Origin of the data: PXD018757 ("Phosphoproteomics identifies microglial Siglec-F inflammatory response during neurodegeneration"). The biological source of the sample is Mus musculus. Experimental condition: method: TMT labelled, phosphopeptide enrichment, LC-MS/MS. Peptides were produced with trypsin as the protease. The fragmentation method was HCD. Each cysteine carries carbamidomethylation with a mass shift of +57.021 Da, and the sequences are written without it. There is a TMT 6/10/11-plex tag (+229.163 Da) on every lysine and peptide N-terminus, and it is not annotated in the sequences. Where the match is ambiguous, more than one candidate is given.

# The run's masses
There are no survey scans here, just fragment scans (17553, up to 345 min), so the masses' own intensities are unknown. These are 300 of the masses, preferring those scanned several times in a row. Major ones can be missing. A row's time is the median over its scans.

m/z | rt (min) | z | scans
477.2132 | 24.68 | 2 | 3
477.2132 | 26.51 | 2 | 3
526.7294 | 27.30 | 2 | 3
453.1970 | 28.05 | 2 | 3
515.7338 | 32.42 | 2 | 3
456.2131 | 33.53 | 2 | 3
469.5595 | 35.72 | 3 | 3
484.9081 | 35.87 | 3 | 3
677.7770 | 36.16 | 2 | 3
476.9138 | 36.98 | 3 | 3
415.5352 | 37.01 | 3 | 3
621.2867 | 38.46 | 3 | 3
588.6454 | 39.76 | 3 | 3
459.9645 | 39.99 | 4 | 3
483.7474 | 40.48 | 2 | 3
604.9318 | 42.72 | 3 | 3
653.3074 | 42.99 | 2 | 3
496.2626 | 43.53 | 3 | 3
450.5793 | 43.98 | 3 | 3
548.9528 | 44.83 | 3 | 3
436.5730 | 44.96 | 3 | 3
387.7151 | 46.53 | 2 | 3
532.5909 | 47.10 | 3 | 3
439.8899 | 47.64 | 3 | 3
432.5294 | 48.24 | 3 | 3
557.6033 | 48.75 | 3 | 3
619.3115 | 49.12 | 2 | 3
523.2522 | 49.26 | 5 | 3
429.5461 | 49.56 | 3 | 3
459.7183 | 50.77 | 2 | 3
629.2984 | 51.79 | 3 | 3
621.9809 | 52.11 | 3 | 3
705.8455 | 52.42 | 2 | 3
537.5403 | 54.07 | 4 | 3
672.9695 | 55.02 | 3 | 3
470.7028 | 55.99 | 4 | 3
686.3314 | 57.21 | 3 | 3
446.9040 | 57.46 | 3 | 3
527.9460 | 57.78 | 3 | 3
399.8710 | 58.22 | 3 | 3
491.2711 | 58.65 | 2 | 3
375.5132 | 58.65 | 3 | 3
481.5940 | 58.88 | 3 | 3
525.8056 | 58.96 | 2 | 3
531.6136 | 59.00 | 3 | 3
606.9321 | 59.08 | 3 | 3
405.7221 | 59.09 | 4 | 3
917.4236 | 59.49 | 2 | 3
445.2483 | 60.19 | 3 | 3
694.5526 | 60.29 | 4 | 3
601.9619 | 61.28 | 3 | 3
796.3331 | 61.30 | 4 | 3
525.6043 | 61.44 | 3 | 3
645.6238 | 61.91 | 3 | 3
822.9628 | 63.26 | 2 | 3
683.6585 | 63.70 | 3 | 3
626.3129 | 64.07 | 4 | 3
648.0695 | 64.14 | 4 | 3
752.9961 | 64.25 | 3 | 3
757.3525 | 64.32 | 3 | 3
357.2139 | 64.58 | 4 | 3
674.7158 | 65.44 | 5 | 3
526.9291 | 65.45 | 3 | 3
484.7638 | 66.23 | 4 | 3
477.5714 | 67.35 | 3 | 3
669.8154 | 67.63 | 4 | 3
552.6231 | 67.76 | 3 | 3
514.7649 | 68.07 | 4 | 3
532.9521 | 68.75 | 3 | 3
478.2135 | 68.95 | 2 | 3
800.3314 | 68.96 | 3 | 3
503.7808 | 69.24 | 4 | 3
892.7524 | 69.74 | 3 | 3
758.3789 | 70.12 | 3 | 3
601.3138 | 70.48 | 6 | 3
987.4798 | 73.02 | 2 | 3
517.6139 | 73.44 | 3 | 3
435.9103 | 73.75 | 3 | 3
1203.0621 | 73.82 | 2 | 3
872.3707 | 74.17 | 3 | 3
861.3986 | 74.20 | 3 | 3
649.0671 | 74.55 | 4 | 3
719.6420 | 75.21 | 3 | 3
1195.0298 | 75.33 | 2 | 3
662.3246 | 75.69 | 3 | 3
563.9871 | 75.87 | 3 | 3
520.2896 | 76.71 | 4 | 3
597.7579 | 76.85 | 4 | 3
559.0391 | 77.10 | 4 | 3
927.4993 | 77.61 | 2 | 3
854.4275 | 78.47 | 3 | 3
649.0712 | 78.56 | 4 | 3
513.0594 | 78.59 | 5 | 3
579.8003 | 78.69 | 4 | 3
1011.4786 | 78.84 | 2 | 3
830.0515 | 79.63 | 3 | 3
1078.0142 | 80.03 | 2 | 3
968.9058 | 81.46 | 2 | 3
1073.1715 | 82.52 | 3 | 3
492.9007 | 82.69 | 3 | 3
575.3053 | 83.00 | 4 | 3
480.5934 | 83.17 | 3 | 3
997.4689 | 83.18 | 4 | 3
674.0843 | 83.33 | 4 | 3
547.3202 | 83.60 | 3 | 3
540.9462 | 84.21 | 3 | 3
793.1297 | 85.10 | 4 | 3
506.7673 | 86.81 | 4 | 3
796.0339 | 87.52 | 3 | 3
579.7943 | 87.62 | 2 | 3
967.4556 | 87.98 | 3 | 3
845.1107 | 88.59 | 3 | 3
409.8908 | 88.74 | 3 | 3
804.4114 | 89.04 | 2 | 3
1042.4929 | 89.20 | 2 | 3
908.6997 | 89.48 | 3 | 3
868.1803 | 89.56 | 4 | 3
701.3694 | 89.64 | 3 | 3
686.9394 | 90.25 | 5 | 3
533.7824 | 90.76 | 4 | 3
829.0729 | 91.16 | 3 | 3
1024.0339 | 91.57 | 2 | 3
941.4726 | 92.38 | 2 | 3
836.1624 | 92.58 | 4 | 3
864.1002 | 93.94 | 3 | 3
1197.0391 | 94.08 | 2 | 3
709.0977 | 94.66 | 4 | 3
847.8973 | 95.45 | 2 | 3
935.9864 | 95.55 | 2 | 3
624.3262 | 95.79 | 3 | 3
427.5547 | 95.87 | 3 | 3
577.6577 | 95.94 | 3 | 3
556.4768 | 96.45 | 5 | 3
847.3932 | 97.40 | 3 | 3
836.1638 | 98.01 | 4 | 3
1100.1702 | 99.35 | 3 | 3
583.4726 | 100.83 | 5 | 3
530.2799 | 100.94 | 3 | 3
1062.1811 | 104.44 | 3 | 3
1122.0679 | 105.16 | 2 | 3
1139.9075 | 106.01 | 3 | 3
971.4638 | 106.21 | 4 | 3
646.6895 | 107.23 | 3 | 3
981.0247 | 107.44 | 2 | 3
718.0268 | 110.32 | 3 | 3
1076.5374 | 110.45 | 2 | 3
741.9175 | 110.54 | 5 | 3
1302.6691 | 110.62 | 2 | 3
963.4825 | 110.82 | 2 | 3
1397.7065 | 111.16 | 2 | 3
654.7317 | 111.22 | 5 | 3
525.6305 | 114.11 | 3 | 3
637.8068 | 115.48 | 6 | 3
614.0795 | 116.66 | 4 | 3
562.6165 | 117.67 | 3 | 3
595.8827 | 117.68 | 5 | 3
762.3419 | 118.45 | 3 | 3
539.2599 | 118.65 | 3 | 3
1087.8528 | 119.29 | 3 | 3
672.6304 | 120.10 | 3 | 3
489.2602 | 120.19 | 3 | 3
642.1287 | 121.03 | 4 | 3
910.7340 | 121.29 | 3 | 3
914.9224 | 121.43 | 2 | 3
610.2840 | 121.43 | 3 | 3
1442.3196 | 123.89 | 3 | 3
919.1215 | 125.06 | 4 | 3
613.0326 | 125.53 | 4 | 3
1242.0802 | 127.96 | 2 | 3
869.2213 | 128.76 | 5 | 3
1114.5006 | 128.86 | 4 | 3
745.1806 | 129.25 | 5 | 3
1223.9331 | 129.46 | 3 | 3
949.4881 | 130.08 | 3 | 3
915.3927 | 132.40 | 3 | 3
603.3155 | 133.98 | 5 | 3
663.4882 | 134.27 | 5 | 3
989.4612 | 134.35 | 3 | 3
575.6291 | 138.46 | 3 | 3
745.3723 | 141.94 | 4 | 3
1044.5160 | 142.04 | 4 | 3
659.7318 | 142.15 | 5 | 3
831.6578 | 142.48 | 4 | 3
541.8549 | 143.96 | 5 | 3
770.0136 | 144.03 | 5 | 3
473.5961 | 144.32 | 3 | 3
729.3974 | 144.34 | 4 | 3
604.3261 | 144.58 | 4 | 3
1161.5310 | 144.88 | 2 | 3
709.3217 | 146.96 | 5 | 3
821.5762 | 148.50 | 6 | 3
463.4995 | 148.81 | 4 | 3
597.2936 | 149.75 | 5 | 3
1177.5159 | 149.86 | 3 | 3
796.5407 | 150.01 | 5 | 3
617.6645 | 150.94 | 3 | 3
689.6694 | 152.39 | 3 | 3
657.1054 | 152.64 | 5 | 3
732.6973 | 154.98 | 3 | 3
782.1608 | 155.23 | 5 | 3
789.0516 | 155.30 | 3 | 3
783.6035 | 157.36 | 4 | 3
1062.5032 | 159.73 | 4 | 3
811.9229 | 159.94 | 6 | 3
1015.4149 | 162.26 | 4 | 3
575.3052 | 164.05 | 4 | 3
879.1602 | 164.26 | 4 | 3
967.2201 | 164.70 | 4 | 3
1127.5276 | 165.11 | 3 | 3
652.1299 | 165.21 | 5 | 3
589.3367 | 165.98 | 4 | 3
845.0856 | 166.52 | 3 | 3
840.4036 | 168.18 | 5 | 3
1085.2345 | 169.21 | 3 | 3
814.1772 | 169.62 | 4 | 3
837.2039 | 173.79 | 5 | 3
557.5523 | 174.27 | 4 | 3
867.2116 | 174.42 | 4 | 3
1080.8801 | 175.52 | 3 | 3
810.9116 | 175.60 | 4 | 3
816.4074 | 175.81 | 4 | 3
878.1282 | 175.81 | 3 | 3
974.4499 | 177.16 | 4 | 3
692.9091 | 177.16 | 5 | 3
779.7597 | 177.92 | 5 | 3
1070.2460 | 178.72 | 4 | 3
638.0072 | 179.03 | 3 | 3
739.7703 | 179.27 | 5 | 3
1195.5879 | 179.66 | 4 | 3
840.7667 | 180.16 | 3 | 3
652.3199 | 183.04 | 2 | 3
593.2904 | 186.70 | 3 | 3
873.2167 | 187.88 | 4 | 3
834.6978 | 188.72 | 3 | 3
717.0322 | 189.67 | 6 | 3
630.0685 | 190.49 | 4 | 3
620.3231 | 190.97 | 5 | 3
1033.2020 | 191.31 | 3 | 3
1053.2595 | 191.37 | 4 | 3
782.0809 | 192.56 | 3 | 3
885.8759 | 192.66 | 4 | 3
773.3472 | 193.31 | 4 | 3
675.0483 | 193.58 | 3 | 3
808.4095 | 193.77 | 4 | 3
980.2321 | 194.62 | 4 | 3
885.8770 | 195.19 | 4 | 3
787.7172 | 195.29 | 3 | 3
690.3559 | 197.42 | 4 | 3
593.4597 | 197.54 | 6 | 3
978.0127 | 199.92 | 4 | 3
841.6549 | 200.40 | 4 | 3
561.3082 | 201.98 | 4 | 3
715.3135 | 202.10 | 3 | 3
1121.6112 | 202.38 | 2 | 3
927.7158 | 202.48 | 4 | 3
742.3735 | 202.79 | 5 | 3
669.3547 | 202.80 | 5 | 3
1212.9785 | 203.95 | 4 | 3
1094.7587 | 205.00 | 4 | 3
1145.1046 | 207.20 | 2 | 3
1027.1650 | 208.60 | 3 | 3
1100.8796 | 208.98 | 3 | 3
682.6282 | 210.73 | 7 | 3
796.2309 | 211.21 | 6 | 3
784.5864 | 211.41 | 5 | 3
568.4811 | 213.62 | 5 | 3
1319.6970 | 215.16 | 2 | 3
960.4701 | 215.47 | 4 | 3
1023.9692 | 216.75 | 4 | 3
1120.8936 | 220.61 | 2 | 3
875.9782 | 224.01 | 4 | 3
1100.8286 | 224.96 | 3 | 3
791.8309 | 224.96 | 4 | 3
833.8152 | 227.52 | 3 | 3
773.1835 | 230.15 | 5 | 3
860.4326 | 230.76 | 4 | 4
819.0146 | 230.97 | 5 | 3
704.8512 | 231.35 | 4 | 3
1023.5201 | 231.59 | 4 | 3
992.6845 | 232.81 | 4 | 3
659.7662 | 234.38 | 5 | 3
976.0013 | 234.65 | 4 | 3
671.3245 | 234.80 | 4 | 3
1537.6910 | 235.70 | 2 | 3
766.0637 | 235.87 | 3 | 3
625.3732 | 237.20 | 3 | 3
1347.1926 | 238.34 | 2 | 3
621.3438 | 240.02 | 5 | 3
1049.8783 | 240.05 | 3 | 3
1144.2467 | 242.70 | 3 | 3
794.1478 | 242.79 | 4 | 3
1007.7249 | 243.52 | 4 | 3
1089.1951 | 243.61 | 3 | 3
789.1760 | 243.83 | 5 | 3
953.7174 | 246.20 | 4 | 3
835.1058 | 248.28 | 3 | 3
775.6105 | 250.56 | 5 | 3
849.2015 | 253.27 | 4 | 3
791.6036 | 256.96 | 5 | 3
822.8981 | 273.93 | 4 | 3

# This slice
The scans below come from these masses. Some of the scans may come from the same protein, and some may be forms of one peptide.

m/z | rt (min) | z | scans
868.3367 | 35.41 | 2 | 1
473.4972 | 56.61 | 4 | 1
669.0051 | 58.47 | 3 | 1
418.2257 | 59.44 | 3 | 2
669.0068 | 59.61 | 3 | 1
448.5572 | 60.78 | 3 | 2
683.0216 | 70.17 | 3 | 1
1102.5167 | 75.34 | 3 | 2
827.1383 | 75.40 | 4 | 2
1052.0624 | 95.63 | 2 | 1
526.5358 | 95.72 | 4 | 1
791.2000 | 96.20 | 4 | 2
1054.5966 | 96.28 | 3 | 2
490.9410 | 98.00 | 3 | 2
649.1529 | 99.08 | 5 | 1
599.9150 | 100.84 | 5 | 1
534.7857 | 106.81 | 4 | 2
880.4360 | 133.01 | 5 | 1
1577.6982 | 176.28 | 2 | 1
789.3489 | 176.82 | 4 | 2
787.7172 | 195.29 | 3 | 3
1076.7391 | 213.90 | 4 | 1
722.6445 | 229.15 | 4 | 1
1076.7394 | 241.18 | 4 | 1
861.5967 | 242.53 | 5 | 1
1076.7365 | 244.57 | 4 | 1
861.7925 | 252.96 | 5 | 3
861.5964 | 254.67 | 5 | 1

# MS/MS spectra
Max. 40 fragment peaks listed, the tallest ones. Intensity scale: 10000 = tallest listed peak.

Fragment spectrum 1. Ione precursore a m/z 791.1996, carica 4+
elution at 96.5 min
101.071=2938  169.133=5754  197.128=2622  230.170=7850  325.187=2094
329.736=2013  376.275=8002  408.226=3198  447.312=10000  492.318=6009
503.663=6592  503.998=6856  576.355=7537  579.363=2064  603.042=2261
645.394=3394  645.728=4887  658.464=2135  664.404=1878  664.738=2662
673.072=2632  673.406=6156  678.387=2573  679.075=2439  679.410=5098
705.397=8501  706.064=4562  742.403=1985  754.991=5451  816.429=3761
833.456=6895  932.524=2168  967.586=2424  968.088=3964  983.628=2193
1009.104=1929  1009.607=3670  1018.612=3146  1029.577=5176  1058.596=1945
Best candidate: AKPLDVKS[+79.9663]PEAQTPVQEEAK
Assignment confidence: confident
Protein: Neurofilament heavy polypeptide (Nefh, P19246)
Assigned peaks: 101.071 -> imm(Q) | 169.133 -> internal-PV-CO | 197.128 -> internal-PV | 230.170 -> tag ion | 325.187 -> internal-PVQ | 329.736 -> b2^2 | 376.275 -> y1 | 408.226 -> y5-H2O^2 | 447.312 -> y2 | 492.318 -> b5^2 | 576.355 -> y3 | 658.464 -> b2 | 705.397 -> y4 | 754.991 -> b8-H3PO4^2 | 816.429 -> y5-NH3 | 833.456 -> y5 | 932.524 -> y6 | 967.586 -> b12-H3PO4^2 | 968.088 -> b12-H3PO4^2+i | 983.628 -> b5 | 1029.577 -> y7

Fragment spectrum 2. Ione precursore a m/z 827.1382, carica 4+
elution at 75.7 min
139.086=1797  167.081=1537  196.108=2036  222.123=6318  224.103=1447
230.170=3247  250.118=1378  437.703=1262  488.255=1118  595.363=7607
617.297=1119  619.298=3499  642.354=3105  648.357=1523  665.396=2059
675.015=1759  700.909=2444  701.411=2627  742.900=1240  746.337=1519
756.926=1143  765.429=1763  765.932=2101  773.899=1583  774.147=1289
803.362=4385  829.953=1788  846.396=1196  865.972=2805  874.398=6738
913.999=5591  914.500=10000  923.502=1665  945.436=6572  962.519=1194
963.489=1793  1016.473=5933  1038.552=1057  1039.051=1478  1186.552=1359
Best candidate: EEEEGAAATS[+79.9663]PPAEEAAS[+79.9663]PEKETK
Assignment confidence: probable
Protein: Neurofilament heavy polypeptide (Nefh, P19246)
Assigned peaks: 230.170 -> tag ion | 488.255 -> b2 | 595.363 -> y6^2 | 617.297 -> b3 | 665.396 -> y8-H3PO4^2 | 700.909 -> y9-H3PO4^2 | 701.411 -> y9-H3PO4^2+i | 746.337 -> b4 | 765.429 -> y10-H3PO4^2 | 765.932 -> y10-H3PO4^2+i | 803.362 -> b5 | 829.953 -> y11-H3PO4^2 | 874.398 -> b6 | 913.999 -> y13-H3PO4^2 | 914.500 -> y13-H3PO4^2+i | 945.436 -> b7 | 962.519 -> y14-H3PO4^2 | 1016.473 -> b8

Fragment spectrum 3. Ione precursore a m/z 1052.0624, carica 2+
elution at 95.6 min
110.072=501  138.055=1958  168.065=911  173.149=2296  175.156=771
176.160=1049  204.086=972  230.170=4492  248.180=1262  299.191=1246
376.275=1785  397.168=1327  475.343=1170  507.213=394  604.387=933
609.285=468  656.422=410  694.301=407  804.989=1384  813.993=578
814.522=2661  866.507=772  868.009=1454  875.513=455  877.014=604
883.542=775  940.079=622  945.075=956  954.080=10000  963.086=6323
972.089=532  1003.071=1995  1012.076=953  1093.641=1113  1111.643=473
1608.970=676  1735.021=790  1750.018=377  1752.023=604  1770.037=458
Best candidate: S[+79.9663]PAEAKS[+79.9663]PIEVK
Assignment confidence: confident
Protein: Neurofilament heavy polypeptide (Nefh, P19246)
Assigned peaks: 230.170 -> tag ion | 376.275 -> y1 | 397.168 -> b1 | 475.343 -> y2 | 604.387 -> y3 | 656.422 -> y8-H3PO4^2 | 694.301 -> b4 | 804.989 -> y11-H3PO4^2 | 814.522 -> y5 | 883.542 -> y6-H3PO4 | 1003.071 -> prec-H3PO4^2 | 1608.970 -> y11-H3PO4

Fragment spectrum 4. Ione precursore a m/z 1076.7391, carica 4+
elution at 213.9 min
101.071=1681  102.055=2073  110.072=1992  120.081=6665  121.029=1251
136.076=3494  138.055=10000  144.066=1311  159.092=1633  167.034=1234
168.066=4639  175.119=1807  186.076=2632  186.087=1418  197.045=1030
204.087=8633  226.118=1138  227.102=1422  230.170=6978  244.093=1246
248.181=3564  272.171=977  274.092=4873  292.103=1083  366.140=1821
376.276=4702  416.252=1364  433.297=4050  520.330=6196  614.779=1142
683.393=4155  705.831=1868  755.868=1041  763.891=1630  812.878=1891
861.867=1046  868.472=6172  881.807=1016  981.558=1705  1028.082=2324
Best candidate: KEDS[+79.9663]DDS[+79.9663]LVDYGEGVNGQFNEDGSFIGQYSGK
Assignment confidence: probable
Protein: Neuronal cell adhesion molecule (Nrcam, Q810U4)
Assigned peaks: 101.071 -> imm(Q) | 102.055 -> imm(E) | 120.081 -> imm(F) | 136.076 -> imm(Y) | 230.170 -> tag ion | 244.093 -> internal-GEG | 376.276 -> y1 | 416.252 -> b3^2 | 433.297 -> y2 | 520.330 -> y3 | 614.779 -> b6^2 | 683.393 -> y4 | 705.831 -> b8-H3PO4^2 | 812.878 -> b10-H3PO4^2 | 861.867 -> b10^2 | 868.472 -> y6 | 981.558 -> y7

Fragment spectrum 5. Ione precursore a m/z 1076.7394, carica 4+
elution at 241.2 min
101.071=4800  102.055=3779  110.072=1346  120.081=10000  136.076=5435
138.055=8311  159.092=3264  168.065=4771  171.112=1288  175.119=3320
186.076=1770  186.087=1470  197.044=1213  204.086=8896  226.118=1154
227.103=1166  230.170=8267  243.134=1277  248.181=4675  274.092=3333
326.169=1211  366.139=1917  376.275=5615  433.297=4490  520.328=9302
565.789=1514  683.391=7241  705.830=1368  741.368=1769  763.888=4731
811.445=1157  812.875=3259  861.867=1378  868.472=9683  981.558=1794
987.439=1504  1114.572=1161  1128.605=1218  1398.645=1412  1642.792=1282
Same precursor as scan 4, but 27 min later. Recurring here: that scan's b10^2, y1, y2, y3, y4, y6 and y7.
Best candidate: KEDS[+79.9663]DDS[+79.9663]LVDYGEGVNGQFNEDGSFIGQYSGK
Assignment confidence: probable
Protein: Neuronal cell adhesion molecule (Nrcam, Q810U4)
Assigned peaks: 101.071 -> imm(Q) | 102.055 -> imm(E) | 120.081 -> imm(F) | 136.076 -> imm(Y) | 171.112 -> internal-IG | 186.087 -> internal-GQ | 230.170 -> tag ion | 376.275 -> y1 | 433.297 -> y2 | 520.328 -> y3 | 565.789 -> b6-H3PO4^2 | 683.391 -> y4 | 705.830 -> b8-H3PO4^2 | 811.445 -> y5 | 812.875 -> b10-H3PO4^2 | 861.867 -> b10^2 | 868.472 -> y6 | 981.558 -> y7 | 987.439 -> b13-H3PO4^2 | 1398.645 -> y24^2

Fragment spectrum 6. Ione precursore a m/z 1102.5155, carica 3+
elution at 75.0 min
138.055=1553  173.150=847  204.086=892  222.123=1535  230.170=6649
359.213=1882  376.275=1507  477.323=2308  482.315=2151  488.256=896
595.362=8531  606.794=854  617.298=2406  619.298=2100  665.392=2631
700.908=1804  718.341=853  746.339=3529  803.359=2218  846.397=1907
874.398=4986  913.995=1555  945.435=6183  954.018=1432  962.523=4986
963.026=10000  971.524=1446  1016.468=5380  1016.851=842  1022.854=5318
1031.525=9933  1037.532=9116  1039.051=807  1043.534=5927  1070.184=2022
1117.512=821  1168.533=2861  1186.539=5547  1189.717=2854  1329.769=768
The same neutral mass as scan 2, in a different charge state. Recurring here: scan 2's b2, b3, b4, b5, b6, b7, b8 and y6^2.
Best candidate: EEEEGAAATS[+79.9663]PPAEEAAS[+79.9663]PEKETK
Assignment confidence: confident
Protein: Neurofilament heavy polypeptide (Nefh, P19246)
Assigned peaks: 230.170 -> tag ion | 359.213 -> b1 | 376.275 -> y1 | 477.323 -> y2 | 482.315 -> y4^2 | 488.256 -> b2 | 595.362 -> y6^2 | 617.298 -> b3 | 665.392 -> y8-H3PO4^2 | 700.908 -> y9-H3PO4^2 | 718.341 -> a4 | 746.339 -> b4 | 803.359 -> b5 | 846.397 -> a6 | 874.398 -> b6 | 913.995 -> y13-H3PO4^2 | 945.435 -> b7 | 962.523 -> y14-H3PO4^2 | 963.026 -> y14-H3PO4^2+i | 1016.468 -> b8 | 1117.512 -> b9 | 1186.539 -> b10-H3PO4 | 1189.717 -> y6 | 1329.769 -> y8-H3PO4

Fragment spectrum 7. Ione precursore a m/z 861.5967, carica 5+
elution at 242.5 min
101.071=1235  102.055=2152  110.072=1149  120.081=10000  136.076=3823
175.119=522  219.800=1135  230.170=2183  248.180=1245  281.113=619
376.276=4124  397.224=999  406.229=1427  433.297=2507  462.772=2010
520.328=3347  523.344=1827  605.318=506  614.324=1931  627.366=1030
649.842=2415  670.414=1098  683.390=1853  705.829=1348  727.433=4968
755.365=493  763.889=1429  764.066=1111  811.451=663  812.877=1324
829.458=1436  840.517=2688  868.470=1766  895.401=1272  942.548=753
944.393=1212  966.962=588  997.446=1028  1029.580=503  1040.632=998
Same neutral mass as scan 5, at another charge. Shared peaks include that scan's y1, y2, y3, y4, y5 and y6.
Best candidate: KEDS[+79.9663]DDS[+79.9663]LVDYGEGVNGQFNEDGSFIGQYSGK
Assignment confidence: probable
Protein: Neuronal cell adhesion molecule (Nrcam, Q810U4)
Assigned peaks: 101.071 -> imm(Q) | 102.055 -> imm(E) | 120.081 -> imm(F) | 136.076 -> imm(Y) | 230.170 -> tag ion | 376.276 -> y1 | 397.224 -> y5-H2O^2 | 406.229 -> y5^2 | 433.297 -> y2 | 520.328 -> y3 | 683.390 -> y4 | 705.829 -> b8-H3PO4^2 | 755.365 -> b9-H3PO4^2 | 811.451 -> y5 | 812.877 -> b10-H3PO4^2 | 868.470 -> y6

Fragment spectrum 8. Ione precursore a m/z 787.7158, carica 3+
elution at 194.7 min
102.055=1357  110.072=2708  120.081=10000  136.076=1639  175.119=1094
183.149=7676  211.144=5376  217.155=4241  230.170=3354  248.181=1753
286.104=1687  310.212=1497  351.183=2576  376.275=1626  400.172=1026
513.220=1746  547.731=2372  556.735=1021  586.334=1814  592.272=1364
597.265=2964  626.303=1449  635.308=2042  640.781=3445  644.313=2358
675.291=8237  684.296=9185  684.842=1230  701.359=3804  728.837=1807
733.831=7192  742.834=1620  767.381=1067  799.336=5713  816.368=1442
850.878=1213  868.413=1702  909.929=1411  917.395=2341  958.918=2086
Best candidate: RMS[+79.9663]DPESVSSVFSDTPIVV
Assignment confidence: confident
Protein: Amphoterin-induced protein 1 (Amigo1, Q80ZD8)
Assigned peaks: 102.055 -> imm(E) | 120.081 -> imm(F) | 183.149 -> internal-PI-CO | 211.144 -> internal-PI | 217.155 -> y2 | 230.170 -> tag ion | 310.212 -> internal-PIV | 351.183 -> b4-H3PO4^2 | 400.172 -> b4^2 | 513.220 -> b6^2 | 547.731 -> b7-H2O^2 | 556.735 -> b7^2 | 586.334 -> b3-H3PO4 | 597.265 -> b8-H2O^2 | 640.781 -> b9-H2O^2 | 644.313 -> b10-H3PO4^2 | 684.296 -> b10-H2O^2 | 701.359 -> b4-H3PO4 | 733.831 -> b11-H2O^2 | 742.834 -> b11^2 | 767.381 -> b12-H3PO4^2 | 799.336 -> b4 | 816.368 -> b12^2 | 850.878 -> b13-H2O^2 | 868.413 -> b14-H3PO4^2 | 917.395 -> b14^2 | 958.918 -> b15-H2O^2

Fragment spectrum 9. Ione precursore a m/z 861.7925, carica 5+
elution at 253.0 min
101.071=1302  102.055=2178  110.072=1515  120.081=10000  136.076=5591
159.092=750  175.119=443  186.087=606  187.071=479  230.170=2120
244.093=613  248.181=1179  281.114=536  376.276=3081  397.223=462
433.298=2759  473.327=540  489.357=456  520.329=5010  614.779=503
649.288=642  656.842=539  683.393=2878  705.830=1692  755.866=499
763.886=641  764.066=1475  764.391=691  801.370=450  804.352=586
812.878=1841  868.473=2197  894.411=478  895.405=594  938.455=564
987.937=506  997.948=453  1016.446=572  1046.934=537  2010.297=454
Best candidate: no reliable match

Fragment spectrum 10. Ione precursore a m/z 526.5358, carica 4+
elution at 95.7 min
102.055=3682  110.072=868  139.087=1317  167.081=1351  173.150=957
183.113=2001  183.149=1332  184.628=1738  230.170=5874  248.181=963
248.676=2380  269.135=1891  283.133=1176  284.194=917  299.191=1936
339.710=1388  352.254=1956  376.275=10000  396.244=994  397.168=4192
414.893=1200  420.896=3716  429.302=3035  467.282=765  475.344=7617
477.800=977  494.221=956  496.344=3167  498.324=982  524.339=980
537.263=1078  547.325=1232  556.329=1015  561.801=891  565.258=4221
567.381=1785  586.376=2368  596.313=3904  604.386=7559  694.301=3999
Same neutral mass as scan 3, at another charge and at about the same time. Recurring here: scan 3's b1, b4, y1, y2 and y3.
Best candidate: S[+79.9663]PAEAKS[+79.9663]PIEVK
Assignment confidence: confident
Protein: Neurofilament heavy polypeptide (Nefh, P19246)
Assigned peaks: 102.055 -> imm(E) | 230.170 -> tag ion | 376.275 -> y1 | 396.244 -> b2-H3PO4 | 397.168 -> b1 | 429.302 -> internal-AK | 467.282 -> b3-H3PO4 | 475.344 -> y2 | 494.221 -> b2 | 537.263 -> a3 | 561.801 -> b6^2 | 565.258 -> b3 | 586.376 -> y3-H2O | 604.386 -> y3 | 694.301 -> b4

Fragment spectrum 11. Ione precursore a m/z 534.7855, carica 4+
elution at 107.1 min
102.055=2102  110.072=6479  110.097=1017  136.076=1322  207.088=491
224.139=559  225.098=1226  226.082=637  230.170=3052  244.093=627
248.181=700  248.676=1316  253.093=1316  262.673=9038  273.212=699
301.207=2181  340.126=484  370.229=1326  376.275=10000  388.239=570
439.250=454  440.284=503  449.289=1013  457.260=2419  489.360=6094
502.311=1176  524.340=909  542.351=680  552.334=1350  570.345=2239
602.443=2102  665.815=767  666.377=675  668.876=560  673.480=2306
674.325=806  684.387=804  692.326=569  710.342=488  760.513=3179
Best candidate: ASS[+79.9663]LNENVDHSALLK
Assignment confidence: probable
Also possible: AS[+79.9663]SLNENVDHSALLK, unlikely
The doubt is over which residue is modified.
Protein: Neurabin-2 (Ppp1r9b, Q6R891)
Assigned peaks (first sequence): 102.055 -> imm(E) | 110.072 -> imm(H) | 207.088 -> internal-HS-H2O | 225.098 -> internal-HS | 226.082 -> internal-NE-H2O | 230.170 -> tag ion | 244.093 -> internal-NE | 253.093 -> internal-DH | 273.212 -> a1 | 301.207 -> b1 | 340.126 -> internal-DHS | 370.229 -> b2-H2O | 376.275 -> y1 | 388.239 -> b2 | 440.284 -> y6-H2O^2 | 449.289 -> y6^2 | 457.260 -> b3-H3PO4 | 489.360 -> y2 | 570.345 -> b4-H3PO4 | 602.443 -> y3 | 668.876 -> y10-H2O^2 | 673.480 -> y4 | 684.387 -> b5-H3PO4 | 760.513 -> y5

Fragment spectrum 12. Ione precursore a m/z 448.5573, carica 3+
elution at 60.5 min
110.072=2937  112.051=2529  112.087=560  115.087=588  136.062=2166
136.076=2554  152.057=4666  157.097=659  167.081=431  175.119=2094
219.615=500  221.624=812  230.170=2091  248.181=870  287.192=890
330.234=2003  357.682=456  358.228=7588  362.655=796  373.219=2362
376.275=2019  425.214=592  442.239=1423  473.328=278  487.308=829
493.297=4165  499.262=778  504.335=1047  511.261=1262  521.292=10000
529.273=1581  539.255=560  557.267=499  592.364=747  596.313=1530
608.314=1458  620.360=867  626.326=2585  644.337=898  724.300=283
Best candidate: GAYVPSS[+79.9663]PTR
Assignment confidence: probable
Protein: WD repeat domain phosphoinositide-interacting protein 2 (Wipi2, Q80W47)
Assigned peaks: 112.087 -> imm(R-NH3) | 136.076 -> imm(Y) | 175.119 -> y1 | 221.624 -> y4-H3PO4^2 | 230.170 -> tag ion | 287.192 -> b1 | 330.234 -> a2 | 358.228 -> b2 | 362.655 -> y6^2 | 373.219 -> y3 | 442.239 -> y4-H3PO4 | 493.297 -> a3 | 521.292 -> b3 | 529.273 -> y5-H3PO4 | 592.364 -> a4 | 620.360 -> b4 | 626.326 -> y6-H3PO4 | 724.300 -> y6

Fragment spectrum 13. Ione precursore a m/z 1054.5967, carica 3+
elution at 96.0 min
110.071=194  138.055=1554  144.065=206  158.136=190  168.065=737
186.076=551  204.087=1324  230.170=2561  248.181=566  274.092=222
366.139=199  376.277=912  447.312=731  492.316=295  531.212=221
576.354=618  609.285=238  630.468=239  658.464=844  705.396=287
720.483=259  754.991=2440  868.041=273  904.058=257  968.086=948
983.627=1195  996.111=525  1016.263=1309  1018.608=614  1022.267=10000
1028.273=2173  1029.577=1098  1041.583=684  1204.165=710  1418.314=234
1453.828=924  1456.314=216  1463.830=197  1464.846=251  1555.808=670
Same neutral mass as scan 1, at another charge and at about the same time. Recurring here: that scan's b2, b5, b5^2, y1, y2, y3, y4 and y7.
Best candidate: AKPLDVKS[+79.9663]PEAQTPVQEEAK
Assignment confidence: confident
Protein: Neurofilament heavy polypeptide (Nefh, P19246)
Assigned peaks: 230.170 -> tag ion | 376.277 -> y1 | 447.312 -> y2 | 492.316 -> b5^2 | 576.354 -> y3 | 630.468 -> a2 | 658.464 -> b2 | 705.396 -> y4 | 720.483 -> b7^2 | 754.991 -> b8-H3PO4^2 | 868.041 -> b10-H3PO4^2 | 983.627 -> b5 | 1029.577 -> y7 | 1555.808 -> y12

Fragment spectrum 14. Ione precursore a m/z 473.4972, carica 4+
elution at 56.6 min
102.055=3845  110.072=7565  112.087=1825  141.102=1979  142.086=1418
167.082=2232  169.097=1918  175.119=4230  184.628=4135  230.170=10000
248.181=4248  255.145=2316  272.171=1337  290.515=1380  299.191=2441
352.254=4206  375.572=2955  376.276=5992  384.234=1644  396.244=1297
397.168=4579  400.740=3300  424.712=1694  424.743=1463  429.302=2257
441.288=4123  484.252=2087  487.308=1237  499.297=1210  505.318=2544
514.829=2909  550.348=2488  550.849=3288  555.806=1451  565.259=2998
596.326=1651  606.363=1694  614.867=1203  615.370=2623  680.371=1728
Best candidate: S[+79.9663]PAEAKS[+79.9663]PEK
Assignment confidence: confident
Protein: Neurofilament heavy polypeptide (Nefh, P19246)
Assigned peaks: 102.055 -> imm(E) | 230.170 -> tag ion | 376.276 -> y1 | 396.244 -> b2-H3PO4 | 397.168 -> b1 | 487.308 -> y2-H2O | 505.318 -> y2 | 514.829 -> y5-H3PO4^2 | 550.348 -> y6-H3PO4^2 | 550.849 -> y6-H3PO4^2+i | 565.259 -> b3 | 596.326 -> b4-H3PO4 | 614.867 -> y7-H3PO4^2

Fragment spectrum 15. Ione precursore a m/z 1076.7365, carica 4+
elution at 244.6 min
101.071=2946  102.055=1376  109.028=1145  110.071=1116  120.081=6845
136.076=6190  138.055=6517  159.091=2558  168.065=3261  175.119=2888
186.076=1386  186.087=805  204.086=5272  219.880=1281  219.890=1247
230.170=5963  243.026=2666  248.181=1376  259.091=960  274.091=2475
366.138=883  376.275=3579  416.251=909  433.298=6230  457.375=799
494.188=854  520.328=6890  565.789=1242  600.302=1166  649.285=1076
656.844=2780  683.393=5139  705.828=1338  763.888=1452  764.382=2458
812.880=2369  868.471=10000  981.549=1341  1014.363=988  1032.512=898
Same precursor as scan 4, but 31 min later. The peaks in common include scan 4's b3^2, y1, y2, y3, y4, y6 and y7.
Best candidate: KEDS[+79.9663]DDS[+79.9663]LVDYGEGVNGQFNEDGSFIGQYSGK
Assignment confidence: probable
Protein: Neuronal cell adhesion molecule (Nrcam, Q810U4)
Assigned peaks: 101.071 -> imm(Q) | 102.055 -> imm(E) | 120.081 -> imm(F) | 136.076 -> imm(Y) | 186.087 -> internal-GQ | 230.170 -> tag ion | 376.275 -> y1 | 416.251 -> b3^2 | 433.298 -> y2 | 520.328 -> y3 | 565.789 -> b6-H3PO4^2 | 649.285 -> b7-H3PO4^2 | 683.393 -> y4 | 705.828 -> b8-H3PO4^2 | 812.880 -> b10-H3PO4^2 | 868.471 -> y6 | 981.549 -> y7

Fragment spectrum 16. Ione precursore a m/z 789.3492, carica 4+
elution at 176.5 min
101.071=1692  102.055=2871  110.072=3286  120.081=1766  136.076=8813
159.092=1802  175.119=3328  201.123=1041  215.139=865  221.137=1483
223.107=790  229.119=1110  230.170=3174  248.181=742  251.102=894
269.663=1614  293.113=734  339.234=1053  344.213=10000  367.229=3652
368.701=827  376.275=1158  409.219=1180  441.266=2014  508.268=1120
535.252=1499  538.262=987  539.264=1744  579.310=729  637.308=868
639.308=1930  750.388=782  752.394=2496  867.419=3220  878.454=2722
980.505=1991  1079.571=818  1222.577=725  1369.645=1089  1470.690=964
Best candidate: NPPPQDYES[+79.9663]DDESYEVLDLTEYAR
Assignment confidence: unlikely
Also possible: NPPPQDYESDDES[+79.9663]YEVLDLTEYAR, unlikely; NPPPQDY[+79.9663]ESDDESYEVLDLTEYAR, unlikely; NPPPQDYESDDESY[+79.9663]EVLDLTEYAR, unlikely
The doubt is over which residue is modified.
Protein: FUN14 domain-containing protein 1 (Fundc1, Q9DB70)
Assigned peaks (first sequence): 101.071 -> imm(Q) | 102.055 -> imm(E) | 136.076 -> imm(Y) | 175.119 -> y1 | 201.123 -> internal-EV-CO | 215.139 -> internal-LT | 223.107 -> internal-SY-CO | 229.119 -> internal-EV | 230.170 -> tag ion | 251.102 -> internal-SY | 293.113 -> internal-YE | 344.213 -> b1 | 409.219 -> y3 | 441.266 -> b2 | 535.252 -> internal-PPPQD | 538.262 -> y4 | 639.308 -> y5 | 752.394 -> y6 | 867.419 -> y7 | 878.454 -> b6 | 980.505 -> y8 | 1079.571 -> y9

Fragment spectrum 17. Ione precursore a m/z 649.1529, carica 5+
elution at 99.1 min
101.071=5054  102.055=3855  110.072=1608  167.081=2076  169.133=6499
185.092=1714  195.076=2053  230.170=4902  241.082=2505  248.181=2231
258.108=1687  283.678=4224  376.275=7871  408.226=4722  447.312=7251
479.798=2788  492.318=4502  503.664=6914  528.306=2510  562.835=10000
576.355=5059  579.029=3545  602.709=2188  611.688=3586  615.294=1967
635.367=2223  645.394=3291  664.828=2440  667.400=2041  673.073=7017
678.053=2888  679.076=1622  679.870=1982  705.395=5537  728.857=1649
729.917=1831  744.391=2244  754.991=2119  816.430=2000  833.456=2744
Compared with scan 1, the neutral mass is about 79.96 Da heavier. The peaks in common include scan 1's b5^2, y1, y2, y3, y4 and y5.
Best candidate: AKPLDVKS[+79.9663]PEAQT[+79.9663]PVQEEAK
Assignment confidence: confident
Protein: Neurofilament heavy polypeptide (Nefh, P19246)
Assigned peaks: 101.071 -> imm(Q) | 102.055 -> imm(E) | 230.170 -> tag ion | 376.275 -> y1 | 408.226 -> y5-H2O^2 | 447.312 -> y2 | 492.318 -> b5^2 | 576.355 -> y3 | 611.688 -> b10^3 | 635.367 -> b11^3 | 678.053 -> b12^3 | 705.395 -> y4 | 754.991 -> b8-H3PO4^2 | 816.430 -> y5-NH3 | 833.456 -> y5

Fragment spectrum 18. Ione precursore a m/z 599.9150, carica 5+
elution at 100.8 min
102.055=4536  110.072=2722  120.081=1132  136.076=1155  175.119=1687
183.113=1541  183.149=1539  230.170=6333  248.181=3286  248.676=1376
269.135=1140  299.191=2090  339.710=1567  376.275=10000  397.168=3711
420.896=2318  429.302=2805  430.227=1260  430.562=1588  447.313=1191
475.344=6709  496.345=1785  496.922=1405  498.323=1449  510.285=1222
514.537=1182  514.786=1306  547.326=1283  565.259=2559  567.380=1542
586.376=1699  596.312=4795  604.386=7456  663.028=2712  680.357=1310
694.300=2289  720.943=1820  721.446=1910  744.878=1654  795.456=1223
Compared with scan 10, this peptide measures about 892.42 Da heavier. The peaks in common include scan 10's b1, b3, b4, y1, y2 and y3.
Best candidate: S[+79.9663]PAEAKS[+79.9663]PAEAKS[+79.9663]PIEVK
Assignment confidence: probable
Protein: Neurofilament heavy polypeptide (Nefh, P19246)
Assigned peaks: 102.055 -> imm(E) | 230.170 -> tag ion | 376.275 -> y1 | 397.168 -> b1 | 429.302 -> internal-AK | 475.344 -> y2 | 565.259 -> b3 | 586.376 -> y3-H2O | 596.312 -> prec-H2O^5 | 604.386 -> y3 | 680.357 -> b9-H3PO4^2 | 694.300 -> b4 | 720.943 -> y9-H3PO4^2 | 721.446 -> y9-H3PO4^2+i | 744.878 -> b10-H3PO4^2

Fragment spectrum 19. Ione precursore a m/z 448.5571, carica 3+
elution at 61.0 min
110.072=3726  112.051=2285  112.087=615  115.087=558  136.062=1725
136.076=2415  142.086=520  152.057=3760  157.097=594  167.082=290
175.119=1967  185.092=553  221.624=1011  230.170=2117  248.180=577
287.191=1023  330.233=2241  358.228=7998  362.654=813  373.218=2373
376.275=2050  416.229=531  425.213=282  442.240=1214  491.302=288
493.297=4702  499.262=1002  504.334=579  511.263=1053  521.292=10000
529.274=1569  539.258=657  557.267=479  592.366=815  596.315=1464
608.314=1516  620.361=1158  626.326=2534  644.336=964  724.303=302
Same precursor as scan 12. Recurring here: that scan's b1, b2, b3, b4, y1, y3, y6 and y6^2.
Best candidate: GAYVPSS[+79.9663]PTR
Assignment confidence: probable
Protein: WD repeat domain phosphoinositide-interacting protein 2 (Wipi2, Q80W47)
Assigned peaks: 112.087 -> imm(R-NH3) | 136.076 -> imm(Y) | 157.097 -> internal-PS-CO | 167.082 -> internal-PS-H2O | 175.119 -> y1 | 185.092 -> internal-PS | 221.624 -> y4-H3PO4^2 | 230.170 -> tag ion | 287.191 -> b1 | 330.233 -> a2 | 358.228 -> b2 | 362.654 -> y6^2 | 373.218 -> y3 | 442.240 -> y4-H3PO4 | 493.297 -> a3 | 521.292 -> b3 | 529.274 -> y5-H3PO4 | 592.366 -> a4 | 620.361 -> b4 | 626.326 -> y6-H3PO4 | 724.303 -> y6

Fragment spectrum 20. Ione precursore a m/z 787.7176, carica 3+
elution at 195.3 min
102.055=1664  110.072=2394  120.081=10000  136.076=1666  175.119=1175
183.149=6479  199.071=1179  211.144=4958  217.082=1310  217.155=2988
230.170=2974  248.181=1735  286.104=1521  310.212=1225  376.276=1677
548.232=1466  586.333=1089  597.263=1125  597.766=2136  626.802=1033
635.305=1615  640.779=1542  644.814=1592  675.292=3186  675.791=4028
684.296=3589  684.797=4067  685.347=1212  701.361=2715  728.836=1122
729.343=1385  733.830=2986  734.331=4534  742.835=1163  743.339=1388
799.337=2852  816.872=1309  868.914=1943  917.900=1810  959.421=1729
Best candidate: RMS[+79.9663]DPESVSSVFSDTPIVV
Assignment confidence: possible
Protein: Amphoterin-induced protein 1 (Amigo1, Q80ZD8), if the peptide is right
Assigned peaks: 102.055 -> imm(E) | 120.081 -> imm(F) | 183.149 -> internal-PI-CO | 199.071 -> internal-ES-H2O | 211.144 -> internal-PI | 217.082 -> internal-ES | 217.155 -> y2 | 230.170 -> tag ion | 310.212 -> internal-PIV | 548.232 -> b7-NH3^2 | 586.333 -> b3-H3PO4 | 597.263 -> b8-H2O^2 | 597.766 -> b8-NH3^2 | 640.779 -> b9-H2O^2 | 684.296 -> b10-H2O^2 | 684.797 -> b10-NH3^2 | 701.361 -> b4-H3PO4 | 733.830 -> b11-H2O^2 | 734.331 -> b11-NH3^2 | 742.835 -> b11^2 | 743.339 -> b11^2+i | 799.337 -> b4 | 959.421 -> b15-NH3^2

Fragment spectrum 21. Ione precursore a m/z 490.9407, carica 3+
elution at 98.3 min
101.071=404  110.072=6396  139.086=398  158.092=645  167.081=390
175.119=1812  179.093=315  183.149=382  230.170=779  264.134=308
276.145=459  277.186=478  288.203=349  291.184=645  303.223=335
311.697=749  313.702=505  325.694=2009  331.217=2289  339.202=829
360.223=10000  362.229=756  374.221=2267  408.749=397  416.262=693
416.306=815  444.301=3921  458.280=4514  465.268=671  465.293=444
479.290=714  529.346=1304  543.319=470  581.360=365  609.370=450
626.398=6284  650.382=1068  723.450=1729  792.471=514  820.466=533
Best candidate: TLHS[+79.9663]PPLQLR
Assignment confidence: confident
Protein: Inositol hexakisphosphate and diphosphoinositol-pentakisphosphate kinase 1 (Ppip5k1, A2ARP1)
Assigned peaks: 101.071 -> imm(Q) | 110.072 -> imm(H) | 158.092 -> y1-NH3 | 175.119 -> y1 | 230.170 -> tag ion | 288.203 -> y2 | 291.184 -> b3^2 | 303.223 -> a1 | 313.702 -> y5^2 | 325.694 -> b4-H3PO4^2 | 331.217 -> b1 | 339.202 -> internal-PLQ | 362.229 -> y6^2 | 374.221 -> b5-H3PO4^2 | 416.262 -> y3 | 416.306 -> a2 | 444.301 -> b2 | 458.280 -> prec-H3PO4^3 | 465.268 -> y8-H3PO4^2 | 479.290 -> b7-H3PO4^2 | 529.346 -> y4 | 543.319 -> b8-H3PO4^2 | 581.360 -> b3 | 609.370 -> y5-NH3 | 626.398 -> y5 | 650.382 -> b4-H3PO4 | 723.450 -> y6 | 792.471 -> y7-H3PO4

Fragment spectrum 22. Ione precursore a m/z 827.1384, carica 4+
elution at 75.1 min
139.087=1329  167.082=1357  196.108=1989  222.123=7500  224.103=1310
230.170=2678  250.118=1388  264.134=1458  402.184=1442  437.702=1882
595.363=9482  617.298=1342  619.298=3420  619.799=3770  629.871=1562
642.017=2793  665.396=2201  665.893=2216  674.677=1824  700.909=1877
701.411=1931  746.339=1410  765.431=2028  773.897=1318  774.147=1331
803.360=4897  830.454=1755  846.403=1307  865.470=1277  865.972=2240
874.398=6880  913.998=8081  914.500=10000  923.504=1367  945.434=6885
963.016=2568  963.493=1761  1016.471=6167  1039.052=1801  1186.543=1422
The same neutral mass as scan 6, in a different charge state and at about the same time. The peaks in common include that scan's b3, b4, b5, b6, b7, b8 and y6^2.
Best candidate: EEEEGAAATS[+79.9663]PPAEEAAS[+79.9663]PEKETK
Assignment confidence: probable
Protein: Neurofilament heavy polypeptide (Nefh, P19246)
Assigned peaks: 230.170 -> tag ion | 595.363 -> y6^2 | 617.298 -> b3 | 629.871 -> y7-H3PO4^2 | 665.396 -> y8-H3PO4^2 | 665.893 -> y8-H3PO4^2+i | 674.677 -> y14^3 | 700.909 -> y9-H3PO4^2 | 701.411 -> y9-H3PO4^2+i | 746.339 -> b4 | 765.431 -> y10-H3PO4^2 | 803.360 -> b5 | 846.403 -> a6 | 865.470 -> y12-H3PO4^2 | 865.972 -> y12-H3PO4^2+i | 874.398 -> b6 | 913.998 -> y13-H3PO4^2 | 914.500 -> y13-H3PO4^2+i | 945.434 -> b7 | 1016.471 -> b8 | 1186.543 -> b10-H3PO4

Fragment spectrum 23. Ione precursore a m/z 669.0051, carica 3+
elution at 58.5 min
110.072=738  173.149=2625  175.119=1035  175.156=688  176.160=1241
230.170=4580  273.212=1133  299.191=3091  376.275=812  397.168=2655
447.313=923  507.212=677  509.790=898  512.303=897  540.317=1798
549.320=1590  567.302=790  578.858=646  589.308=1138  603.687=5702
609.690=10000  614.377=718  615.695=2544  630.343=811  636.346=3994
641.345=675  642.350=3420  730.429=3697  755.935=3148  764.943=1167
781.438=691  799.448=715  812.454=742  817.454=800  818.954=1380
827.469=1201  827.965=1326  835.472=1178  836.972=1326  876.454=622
Best candidate: S[+79.9663]PGEAKS[+79.9663]PGEAK
Assignment confidence: confident
Protein: Neurofilament heavy polypeptide (Nefh, P19246)
Assigned peaks: 230.170 -> tag ion | 376.275 -> y1 | 397.168 -> b1 | 447.313 -> y2 | 578.858 -> y7-H3PO4^2 | 589.308 -> b7-H3PO4^2 | 614.377 -> y8-H3PO4^2 | 636.346 -> prec-H3PO4^3 | 730.429 -> y5 | 755.935 -> y11-H3PO4^2 | 799.448 -> y6-H3PO4

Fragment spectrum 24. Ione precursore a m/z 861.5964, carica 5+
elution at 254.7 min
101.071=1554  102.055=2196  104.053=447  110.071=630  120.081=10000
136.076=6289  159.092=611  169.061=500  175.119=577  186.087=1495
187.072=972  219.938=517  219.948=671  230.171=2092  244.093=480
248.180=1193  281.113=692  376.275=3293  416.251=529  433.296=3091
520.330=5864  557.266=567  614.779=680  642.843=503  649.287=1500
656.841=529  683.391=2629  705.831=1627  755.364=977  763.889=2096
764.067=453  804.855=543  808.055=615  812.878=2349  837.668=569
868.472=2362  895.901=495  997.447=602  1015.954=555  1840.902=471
The same precursor as scan 7, but 12 min later. Shared peaks include scan 7's y1, y2, y3, y4 and y6.
Best candidate: KEDS[+79.9663]DDS[+79.9663]LVDYGEGVNGQFNEDGSFIGQYSGK
Assignment confidence: probable
Protein: Neuronal cell adhesion molecule (Nrcam, Q810U4)
Assigned peaks: 101.071 -> imm(Q) | 102.055 -> imm(E) | 120.081 -> imm(F) | 136.076 -> imm(Y) | 169.061 -> internal-GE-H2O | 186.087 -> internal-GQ | 187.072 -> internal-GE | 230.171 -> tag ion | 244.093 -> internal-NE | 376.275 -> y1 | 416.251 -> b3^2 | 433.296 -> y2 | 520.330 -> y3 | 557.266 -> b5^2 | 614.779 -> b6^2 | 649.287 -> b7-H3PO4^2 | 683.391 -> y4 | 705.831 -> b8-H3PO4^2 | 755.364 -> b9-H3PO4^2 | 812.878 -> b10-H3PO4^2 | 868.472 -> y6 | 1015.954 -> b14-H3PO4^2

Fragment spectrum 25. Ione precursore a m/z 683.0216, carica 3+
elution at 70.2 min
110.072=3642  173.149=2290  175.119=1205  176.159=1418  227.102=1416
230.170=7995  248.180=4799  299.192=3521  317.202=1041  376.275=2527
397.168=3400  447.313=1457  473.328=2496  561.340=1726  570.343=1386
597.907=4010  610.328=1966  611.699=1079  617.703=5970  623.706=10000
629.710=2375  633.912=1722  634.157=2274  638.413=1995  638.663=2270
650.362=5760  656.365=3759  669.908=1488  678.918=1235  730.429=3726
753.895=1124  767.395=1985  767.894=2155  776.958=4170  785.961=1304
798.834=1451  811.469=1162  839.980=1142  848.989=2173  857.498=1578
Best candidate: S[+79.9663]PAEVKS[+79.9663]PGEAK
Assignment confidence: probable
Protein: Neurofilament heavy polypeptide (Nefh, P19246)
Assigned peaks: 230.170 -> tag ion | 376.275 -> y1 | 397.168 -> b1 | 447.313 -> y2 | 610.328 -> b7-H3PO4^2 | 650.362 -> prec-H3PO4^3 | 730.429 -> y5 | 776.958 -> y11-H3PO4^2

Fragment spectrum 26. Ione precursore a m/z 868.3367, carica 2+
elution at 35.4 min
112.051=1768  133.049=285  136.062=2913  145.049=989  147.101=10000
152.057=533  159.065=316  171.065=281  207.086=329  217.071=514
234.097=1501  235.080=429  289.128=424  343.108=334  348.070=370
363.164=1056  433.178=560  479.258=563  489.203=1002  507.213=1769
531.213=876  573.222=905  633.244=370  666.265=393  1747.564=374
Best candidate: S[+79.9663]HTGMSCS[+79.9663]VHLM
Assignment confidence: unlikely
Also possible: SHTGMS[+79.9663]CS[+79.9663]VHLM, unlikely; SHT[+79.9663]GMSCS[+79.9663]VHLM, unlikely; S[+79.9663]HTGMS[+79.9663]CSVHLM, unlikely
The doubt is over which residue is modified.
Protein: Isoform 4 of Zinc finger protein ZXDC (Zxdc, Q8C8V1-4), if the peptide is right
Assigned peaks (first sequence): 666.265 -> y5

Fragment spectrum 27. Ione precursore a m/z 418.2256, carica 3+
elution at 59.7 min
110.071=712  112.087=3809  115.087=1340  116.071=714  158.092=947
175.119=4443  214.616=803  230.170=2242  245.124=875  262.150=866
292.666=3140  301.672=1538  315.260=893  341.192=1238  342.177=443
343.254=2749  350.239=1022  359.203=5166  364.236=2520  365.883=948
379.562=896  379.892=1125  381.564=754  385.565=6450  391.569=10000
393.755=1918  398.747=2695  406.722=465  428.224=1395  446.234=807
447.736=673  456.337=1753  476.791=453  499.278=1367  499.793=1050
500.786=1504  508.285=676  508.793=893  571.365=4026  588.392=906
Best candidate: LLDRS[+79.9663]PSR
Assignment confidence: confident
Protein: Cyclin-dependent kinase-like 5 (Cdkl5, Q3UTQ8)
Assigned peaks: 112.087 -> imm(R-NH3) | 158.092 -> y1-NH3 | 175.119 -> y1 | 214.616 -> y4-H3PO4^2 | 230.170 -> tag ion | 245.124 -> y2-NH3 | 262.150 -> y2 | 292.666 -> y5-H3PO4^2 | 315.260 -> a1 | 341.192 -> y3-H2O | 342.177 -> y3-NH3 | 343.254 -> b1 | 359.203 -> y3 | 364.236 -> b4^2 | 385.565 -> prec-H3PO4^3 | 398.747 -> b5-H3PO4^2 | 406.722 -> y7-H3PO4^2 | 428.224 -> y4-H3PO4 | 447.736 -> b5^2 | 456.337 -> b2 | 571.365 -> b3

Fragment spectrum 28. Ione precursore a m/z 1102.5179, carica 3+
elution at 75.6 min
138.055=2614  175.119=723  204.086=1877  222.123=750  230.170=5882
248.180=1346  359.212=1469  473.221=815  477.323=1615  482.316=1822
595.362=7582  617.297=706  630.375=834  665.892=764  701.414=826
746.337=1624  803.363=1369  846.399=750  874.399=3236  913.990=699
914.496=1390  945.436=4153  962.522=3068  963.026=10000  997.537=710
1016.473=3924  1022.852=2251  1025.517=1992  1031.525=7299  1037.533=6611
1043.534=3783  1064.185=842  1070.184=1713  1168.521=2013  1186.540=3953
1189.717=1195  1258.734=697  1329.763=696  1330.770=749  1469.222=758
Same precursor as scan 6. Shared peaks include that scan's b5, b6, b7, b8, y2, y4^2, y6 and y6^2.
Best candidate: EEEEGAAATS[+79.9663]PPAEEAAS[+79.9663]PEKETK
Assignment confidence: probable
Protein: Neurofilament heavy polypeptide (Nefh, P19246)
Assigned peaks: 230.170 -> tag ion | 359.212 -> b1 | 477.323 -> y2 | 482.316 -> y4^2 | 595.362 -> y6^2 | 617.297 -> b3 | 746.337 -> b4 | 803.363 -> b5 | 846.399 -> a6 | 874.399 -> b6 | 913.990 -> y13-H3PO4^2 | 914.496 -> y13-H3PO4^2+i | 945.436 -> b7 | 962.522 -> y14-H3PO4^2 | 1016.473 -> b8 | 1186.540 -> b10-H3PO4 | 1189.717 -> y6 | 1258.734 -> y7-H3PO4

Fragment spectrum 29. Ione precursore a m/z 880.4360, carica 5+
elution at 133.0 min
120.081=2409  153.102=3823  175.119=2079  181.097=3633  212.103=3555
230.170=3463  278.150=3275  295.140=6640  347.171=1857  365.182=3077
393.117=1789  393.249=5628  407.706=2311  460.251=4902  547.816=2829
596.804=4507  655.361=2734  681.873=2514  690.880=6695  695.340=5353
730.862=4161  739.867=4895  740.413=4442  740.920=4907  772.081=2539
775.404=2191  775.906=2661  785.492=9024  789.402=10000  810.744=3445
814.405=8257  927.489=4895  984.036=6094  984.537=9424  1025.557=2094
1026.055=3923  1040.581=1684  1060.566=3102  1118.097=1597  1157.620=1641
Best candidate: no peptide assigned

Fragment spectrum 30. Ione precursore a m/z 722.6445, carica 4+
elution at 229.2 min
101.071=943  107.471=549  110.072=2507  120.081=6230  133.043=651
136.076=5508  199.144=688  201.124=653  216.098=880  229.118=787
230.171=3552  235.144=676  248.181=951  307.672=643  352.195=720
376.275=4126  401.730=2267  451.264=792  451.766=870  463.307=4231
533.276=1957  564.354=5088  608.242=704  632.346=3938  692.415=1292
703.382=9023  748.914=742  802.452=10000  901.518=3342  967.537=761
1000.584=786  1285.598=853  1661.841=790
Best candidate: DSTVAVVVYDITNLNSFQQTSK
Assignment confidence: confident
Protein: Ras-related protein Rab-6B (Rab6b, P61294)
Assigned peaks: 101.071 -> imm(Q) | 120.081 -> imm(F) | 136.076 -> imm(Y) | 199.144 -> internal-VV | 201.124 -> internal-TV | 216.098 -> internal-TN | 229.118 -> internal-DI | 230.171 -> tag ion | 376.275 -> y1 | 401.730 -> y5-H2O^2 | 463.307 -> y2 | 533.276 -> b3 | 564.354 -> y3 | 632.346 -> b4 | 692.415 -> y4 | 703.382 -> b5 | 802.452 -> b6 | 901.518 -> b7 | 967.537 -> y6 | 1000.584 -> b8

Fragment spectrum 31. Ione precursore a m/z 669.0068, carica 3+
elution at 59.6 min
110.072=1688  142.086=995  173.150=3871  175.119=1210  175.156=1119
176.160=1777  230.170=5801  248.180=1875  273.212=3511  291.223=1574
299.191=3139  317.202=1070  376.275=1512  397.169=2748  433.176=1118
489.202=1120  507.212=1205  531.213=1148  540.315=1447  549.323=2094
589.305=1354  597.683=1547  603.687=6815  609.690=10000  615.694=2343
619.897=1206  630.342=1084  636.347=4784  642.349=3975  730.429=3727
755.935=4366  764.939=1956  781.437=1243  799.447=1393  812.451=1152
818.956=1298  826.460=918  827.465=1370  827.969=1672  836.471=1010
The same precursor as scan 23. Recurring here: that scan's b1, y1 and y5.
Best candidate: S[+79.9663]PGEAKS[+79.9663]PGEAK
Assignment confidence: probable
Protein: Neurofilament heavy polypeptide (Nefh, P19246)
Assigned peaks: 230.170 -> tag ion | 376.275 -> y1 | 397.169 -> b1 | 589.305 -> b7-H3PO4^2 | 636.347 -> prec-H3PO4^3 | 730.429 -> y5 | 755.935 -> y11-H3PO4^2 | 799.447 -> y6-H3PO4

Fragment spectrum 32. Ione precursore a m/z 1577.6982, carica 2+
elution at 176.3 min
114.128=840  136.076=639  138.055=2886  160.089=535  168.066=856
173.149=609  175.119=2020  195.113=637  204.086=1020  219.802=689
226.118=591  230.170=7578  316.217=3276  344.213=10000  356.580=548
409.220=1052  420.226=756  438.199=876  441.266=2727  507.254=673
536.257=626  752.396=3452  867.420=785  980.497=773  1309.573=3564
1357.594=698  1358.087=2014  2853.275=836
Best candidate: NPPPQDY[+79.9663]ESDDESYEVLDLTEYAR
Assignment confidence: unlikely
Also possible: NPPPQDYES[+79.9663]DDESYEVLDLTEYAR, unlikely; NPPPQDYESDDES[+79.9663]YEVLDLTEYAR, unlikely; NPPPQDYESDDESY[+79.9663]EVLDLTEYAR, unlikely
The doubt is over which residue is modified.
Protein: FUN14 domain-containing protein 1 (Fundc1, Q9DB70)
Assigned peaks (first sequence): 136.076 -> imm(Y) | 175.119 -> y1 | 195.113 -> internal-PP | 226.118 -> internal-PQ | 230.170 -> tag ion | 316.217 -> a1 | 344.213 -> b1 | 409.220 -> y3 | 420.226 -> internal-PPPQ | 438.199 -> internal-PPQD | 441.266 -> b2 | 752.396 -> y6 | 867.420 -> y7 | 980.497 -> y8

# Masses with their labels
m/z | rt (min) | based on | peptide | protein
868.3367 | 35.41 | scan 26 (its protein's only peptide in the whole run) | S[+79.9663]HTGMSCS[+79.9663]VHLM (only a guess) | Zxdc, if the peptide is right (rests on one peptide)
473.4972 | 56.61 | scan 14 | S[+79.9663]PAEAKS[+79.9663]PEK | Nefh
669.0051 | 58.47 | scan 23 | S[+79.9663]PGEAKS[+79.9663]PGEAK | Nefh
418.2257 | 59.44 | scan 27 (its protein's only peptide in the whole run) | LLDRS[+79.9663]PSR | Cdkl5 (rests on one peptide)
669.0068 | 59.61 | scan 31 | S[+79.9663]PGEAKS[+79.9663]PGEAK | Nefh
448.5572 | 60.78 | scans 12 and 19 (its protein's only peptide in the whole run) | GAYVPSS[+79.9663]PTR | Wipi2 (rests on one peptide)
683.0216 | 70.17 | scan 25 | S[+79.9663]PAEVKS[+79.9663]PGEAK | Nefh
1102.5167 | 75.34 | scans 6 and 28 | EEEEGAAATS[+79.9663]PPAEEAAS[+79.9663]PEKETK | Nefh
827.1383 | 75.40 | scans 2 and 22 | EEEEGAAATS[+79.9663]PPAEEAAS[+79.9663]PEKETK | Nefh
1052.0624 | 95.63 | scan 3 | S[+79.9663]PAEAKS[+79.9663]PIEVK | Nefh
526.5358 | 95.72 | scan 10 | S[+79.9663]PAEAKS[+79.9663]PIEVK | Nefh
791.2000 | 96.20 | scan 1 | AKPLDVKS[+79.9663]PEAQTPVQEEAK | Nefh
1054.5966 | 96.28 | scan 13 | AKPLDVKS[+79.9663]PEAQTPVQEEAK | Nefh
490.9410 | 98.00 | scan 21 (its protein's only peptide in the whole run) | TLHS[+79.9663]PPLQLR | Ppip5k1 (rests on one peptide)
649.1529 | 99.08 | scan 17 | AKPLDVKS[+79.9663]PEAQT[+79.9663]PVQEEAK | Nefh
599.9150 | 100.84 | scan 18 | S[+79.9663]PAEAKS[+79.9663]PAEAKS[+79.9663]PIEVK | Nefh
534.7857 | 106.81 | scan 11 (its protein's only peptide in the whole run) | ASS[+79.9663]LNENVDHSALLK (site uncertain) | Ppp1r9b (rests on one peptide)
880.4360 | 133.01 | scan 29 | unlabelled | -
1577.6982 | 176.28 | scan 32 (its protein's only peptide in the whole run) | NPPPQDY[+79.9663]ESDDESYEVLDLTEYAR (site uncertain) | Fundc1 (rests on one peptide)
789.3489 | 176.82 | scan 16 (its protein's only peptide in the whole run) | NPPPQDYES[+79.9663]DDESYEVLDLTEYAR (site uncertain) | Fundc1 (rests on one peptide)
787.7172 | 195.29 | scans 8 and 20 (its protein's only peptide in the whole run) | RMS[+79.9663]DPESVSSVFSDTPIVV | Amigo1 (rests on one peptide)
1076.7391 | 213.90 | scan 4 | KEDS[+79.9663]DDS[+79.9663]LVDYGEGVNGQFNEDGSFIGQYSGK | Nrcam
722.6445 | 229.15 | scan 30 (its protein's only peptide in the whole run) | DSTVAVVVYDITNLNSFQQTSK | Rab6b (rests on one peptide)
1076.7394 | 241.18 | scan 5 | KEDS[+79.9663]DDS[+79.9663]LVDYGEGVNGQFNEDGSFIGQYSGK | Nrcam
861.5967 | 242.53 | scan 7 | KEDS[+79.9663]DDS[+79.9663]LVDYGEGVNGQFNEDGSFIGQYSGK | Nrcam
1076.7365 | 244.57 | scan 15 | KEDS[+79.9663]DDS[+79.9663]LVDYGEGVNGQFNEDGSFIGQYSGK | Nrcam
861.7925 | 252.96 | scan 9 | unlabelled | -
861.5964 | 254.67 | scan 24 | KEDS[+79.9663]DDS[+79.9663]LVDYGEGVNGQFNEDGSFIGQYSGK | Nrcam

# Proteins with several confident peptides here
- Scans 1, 2, 3, 6, 10, 13, 14, 17, 18, 22, 23, 25, 28 and 31: 7 peptides of Neurofilament heavy polypeptide (Nefh, P19246). These scans cover residues 491-514, 523-534, 673-684, 751-768, 783-792 and 827-846 of its 1090 residues.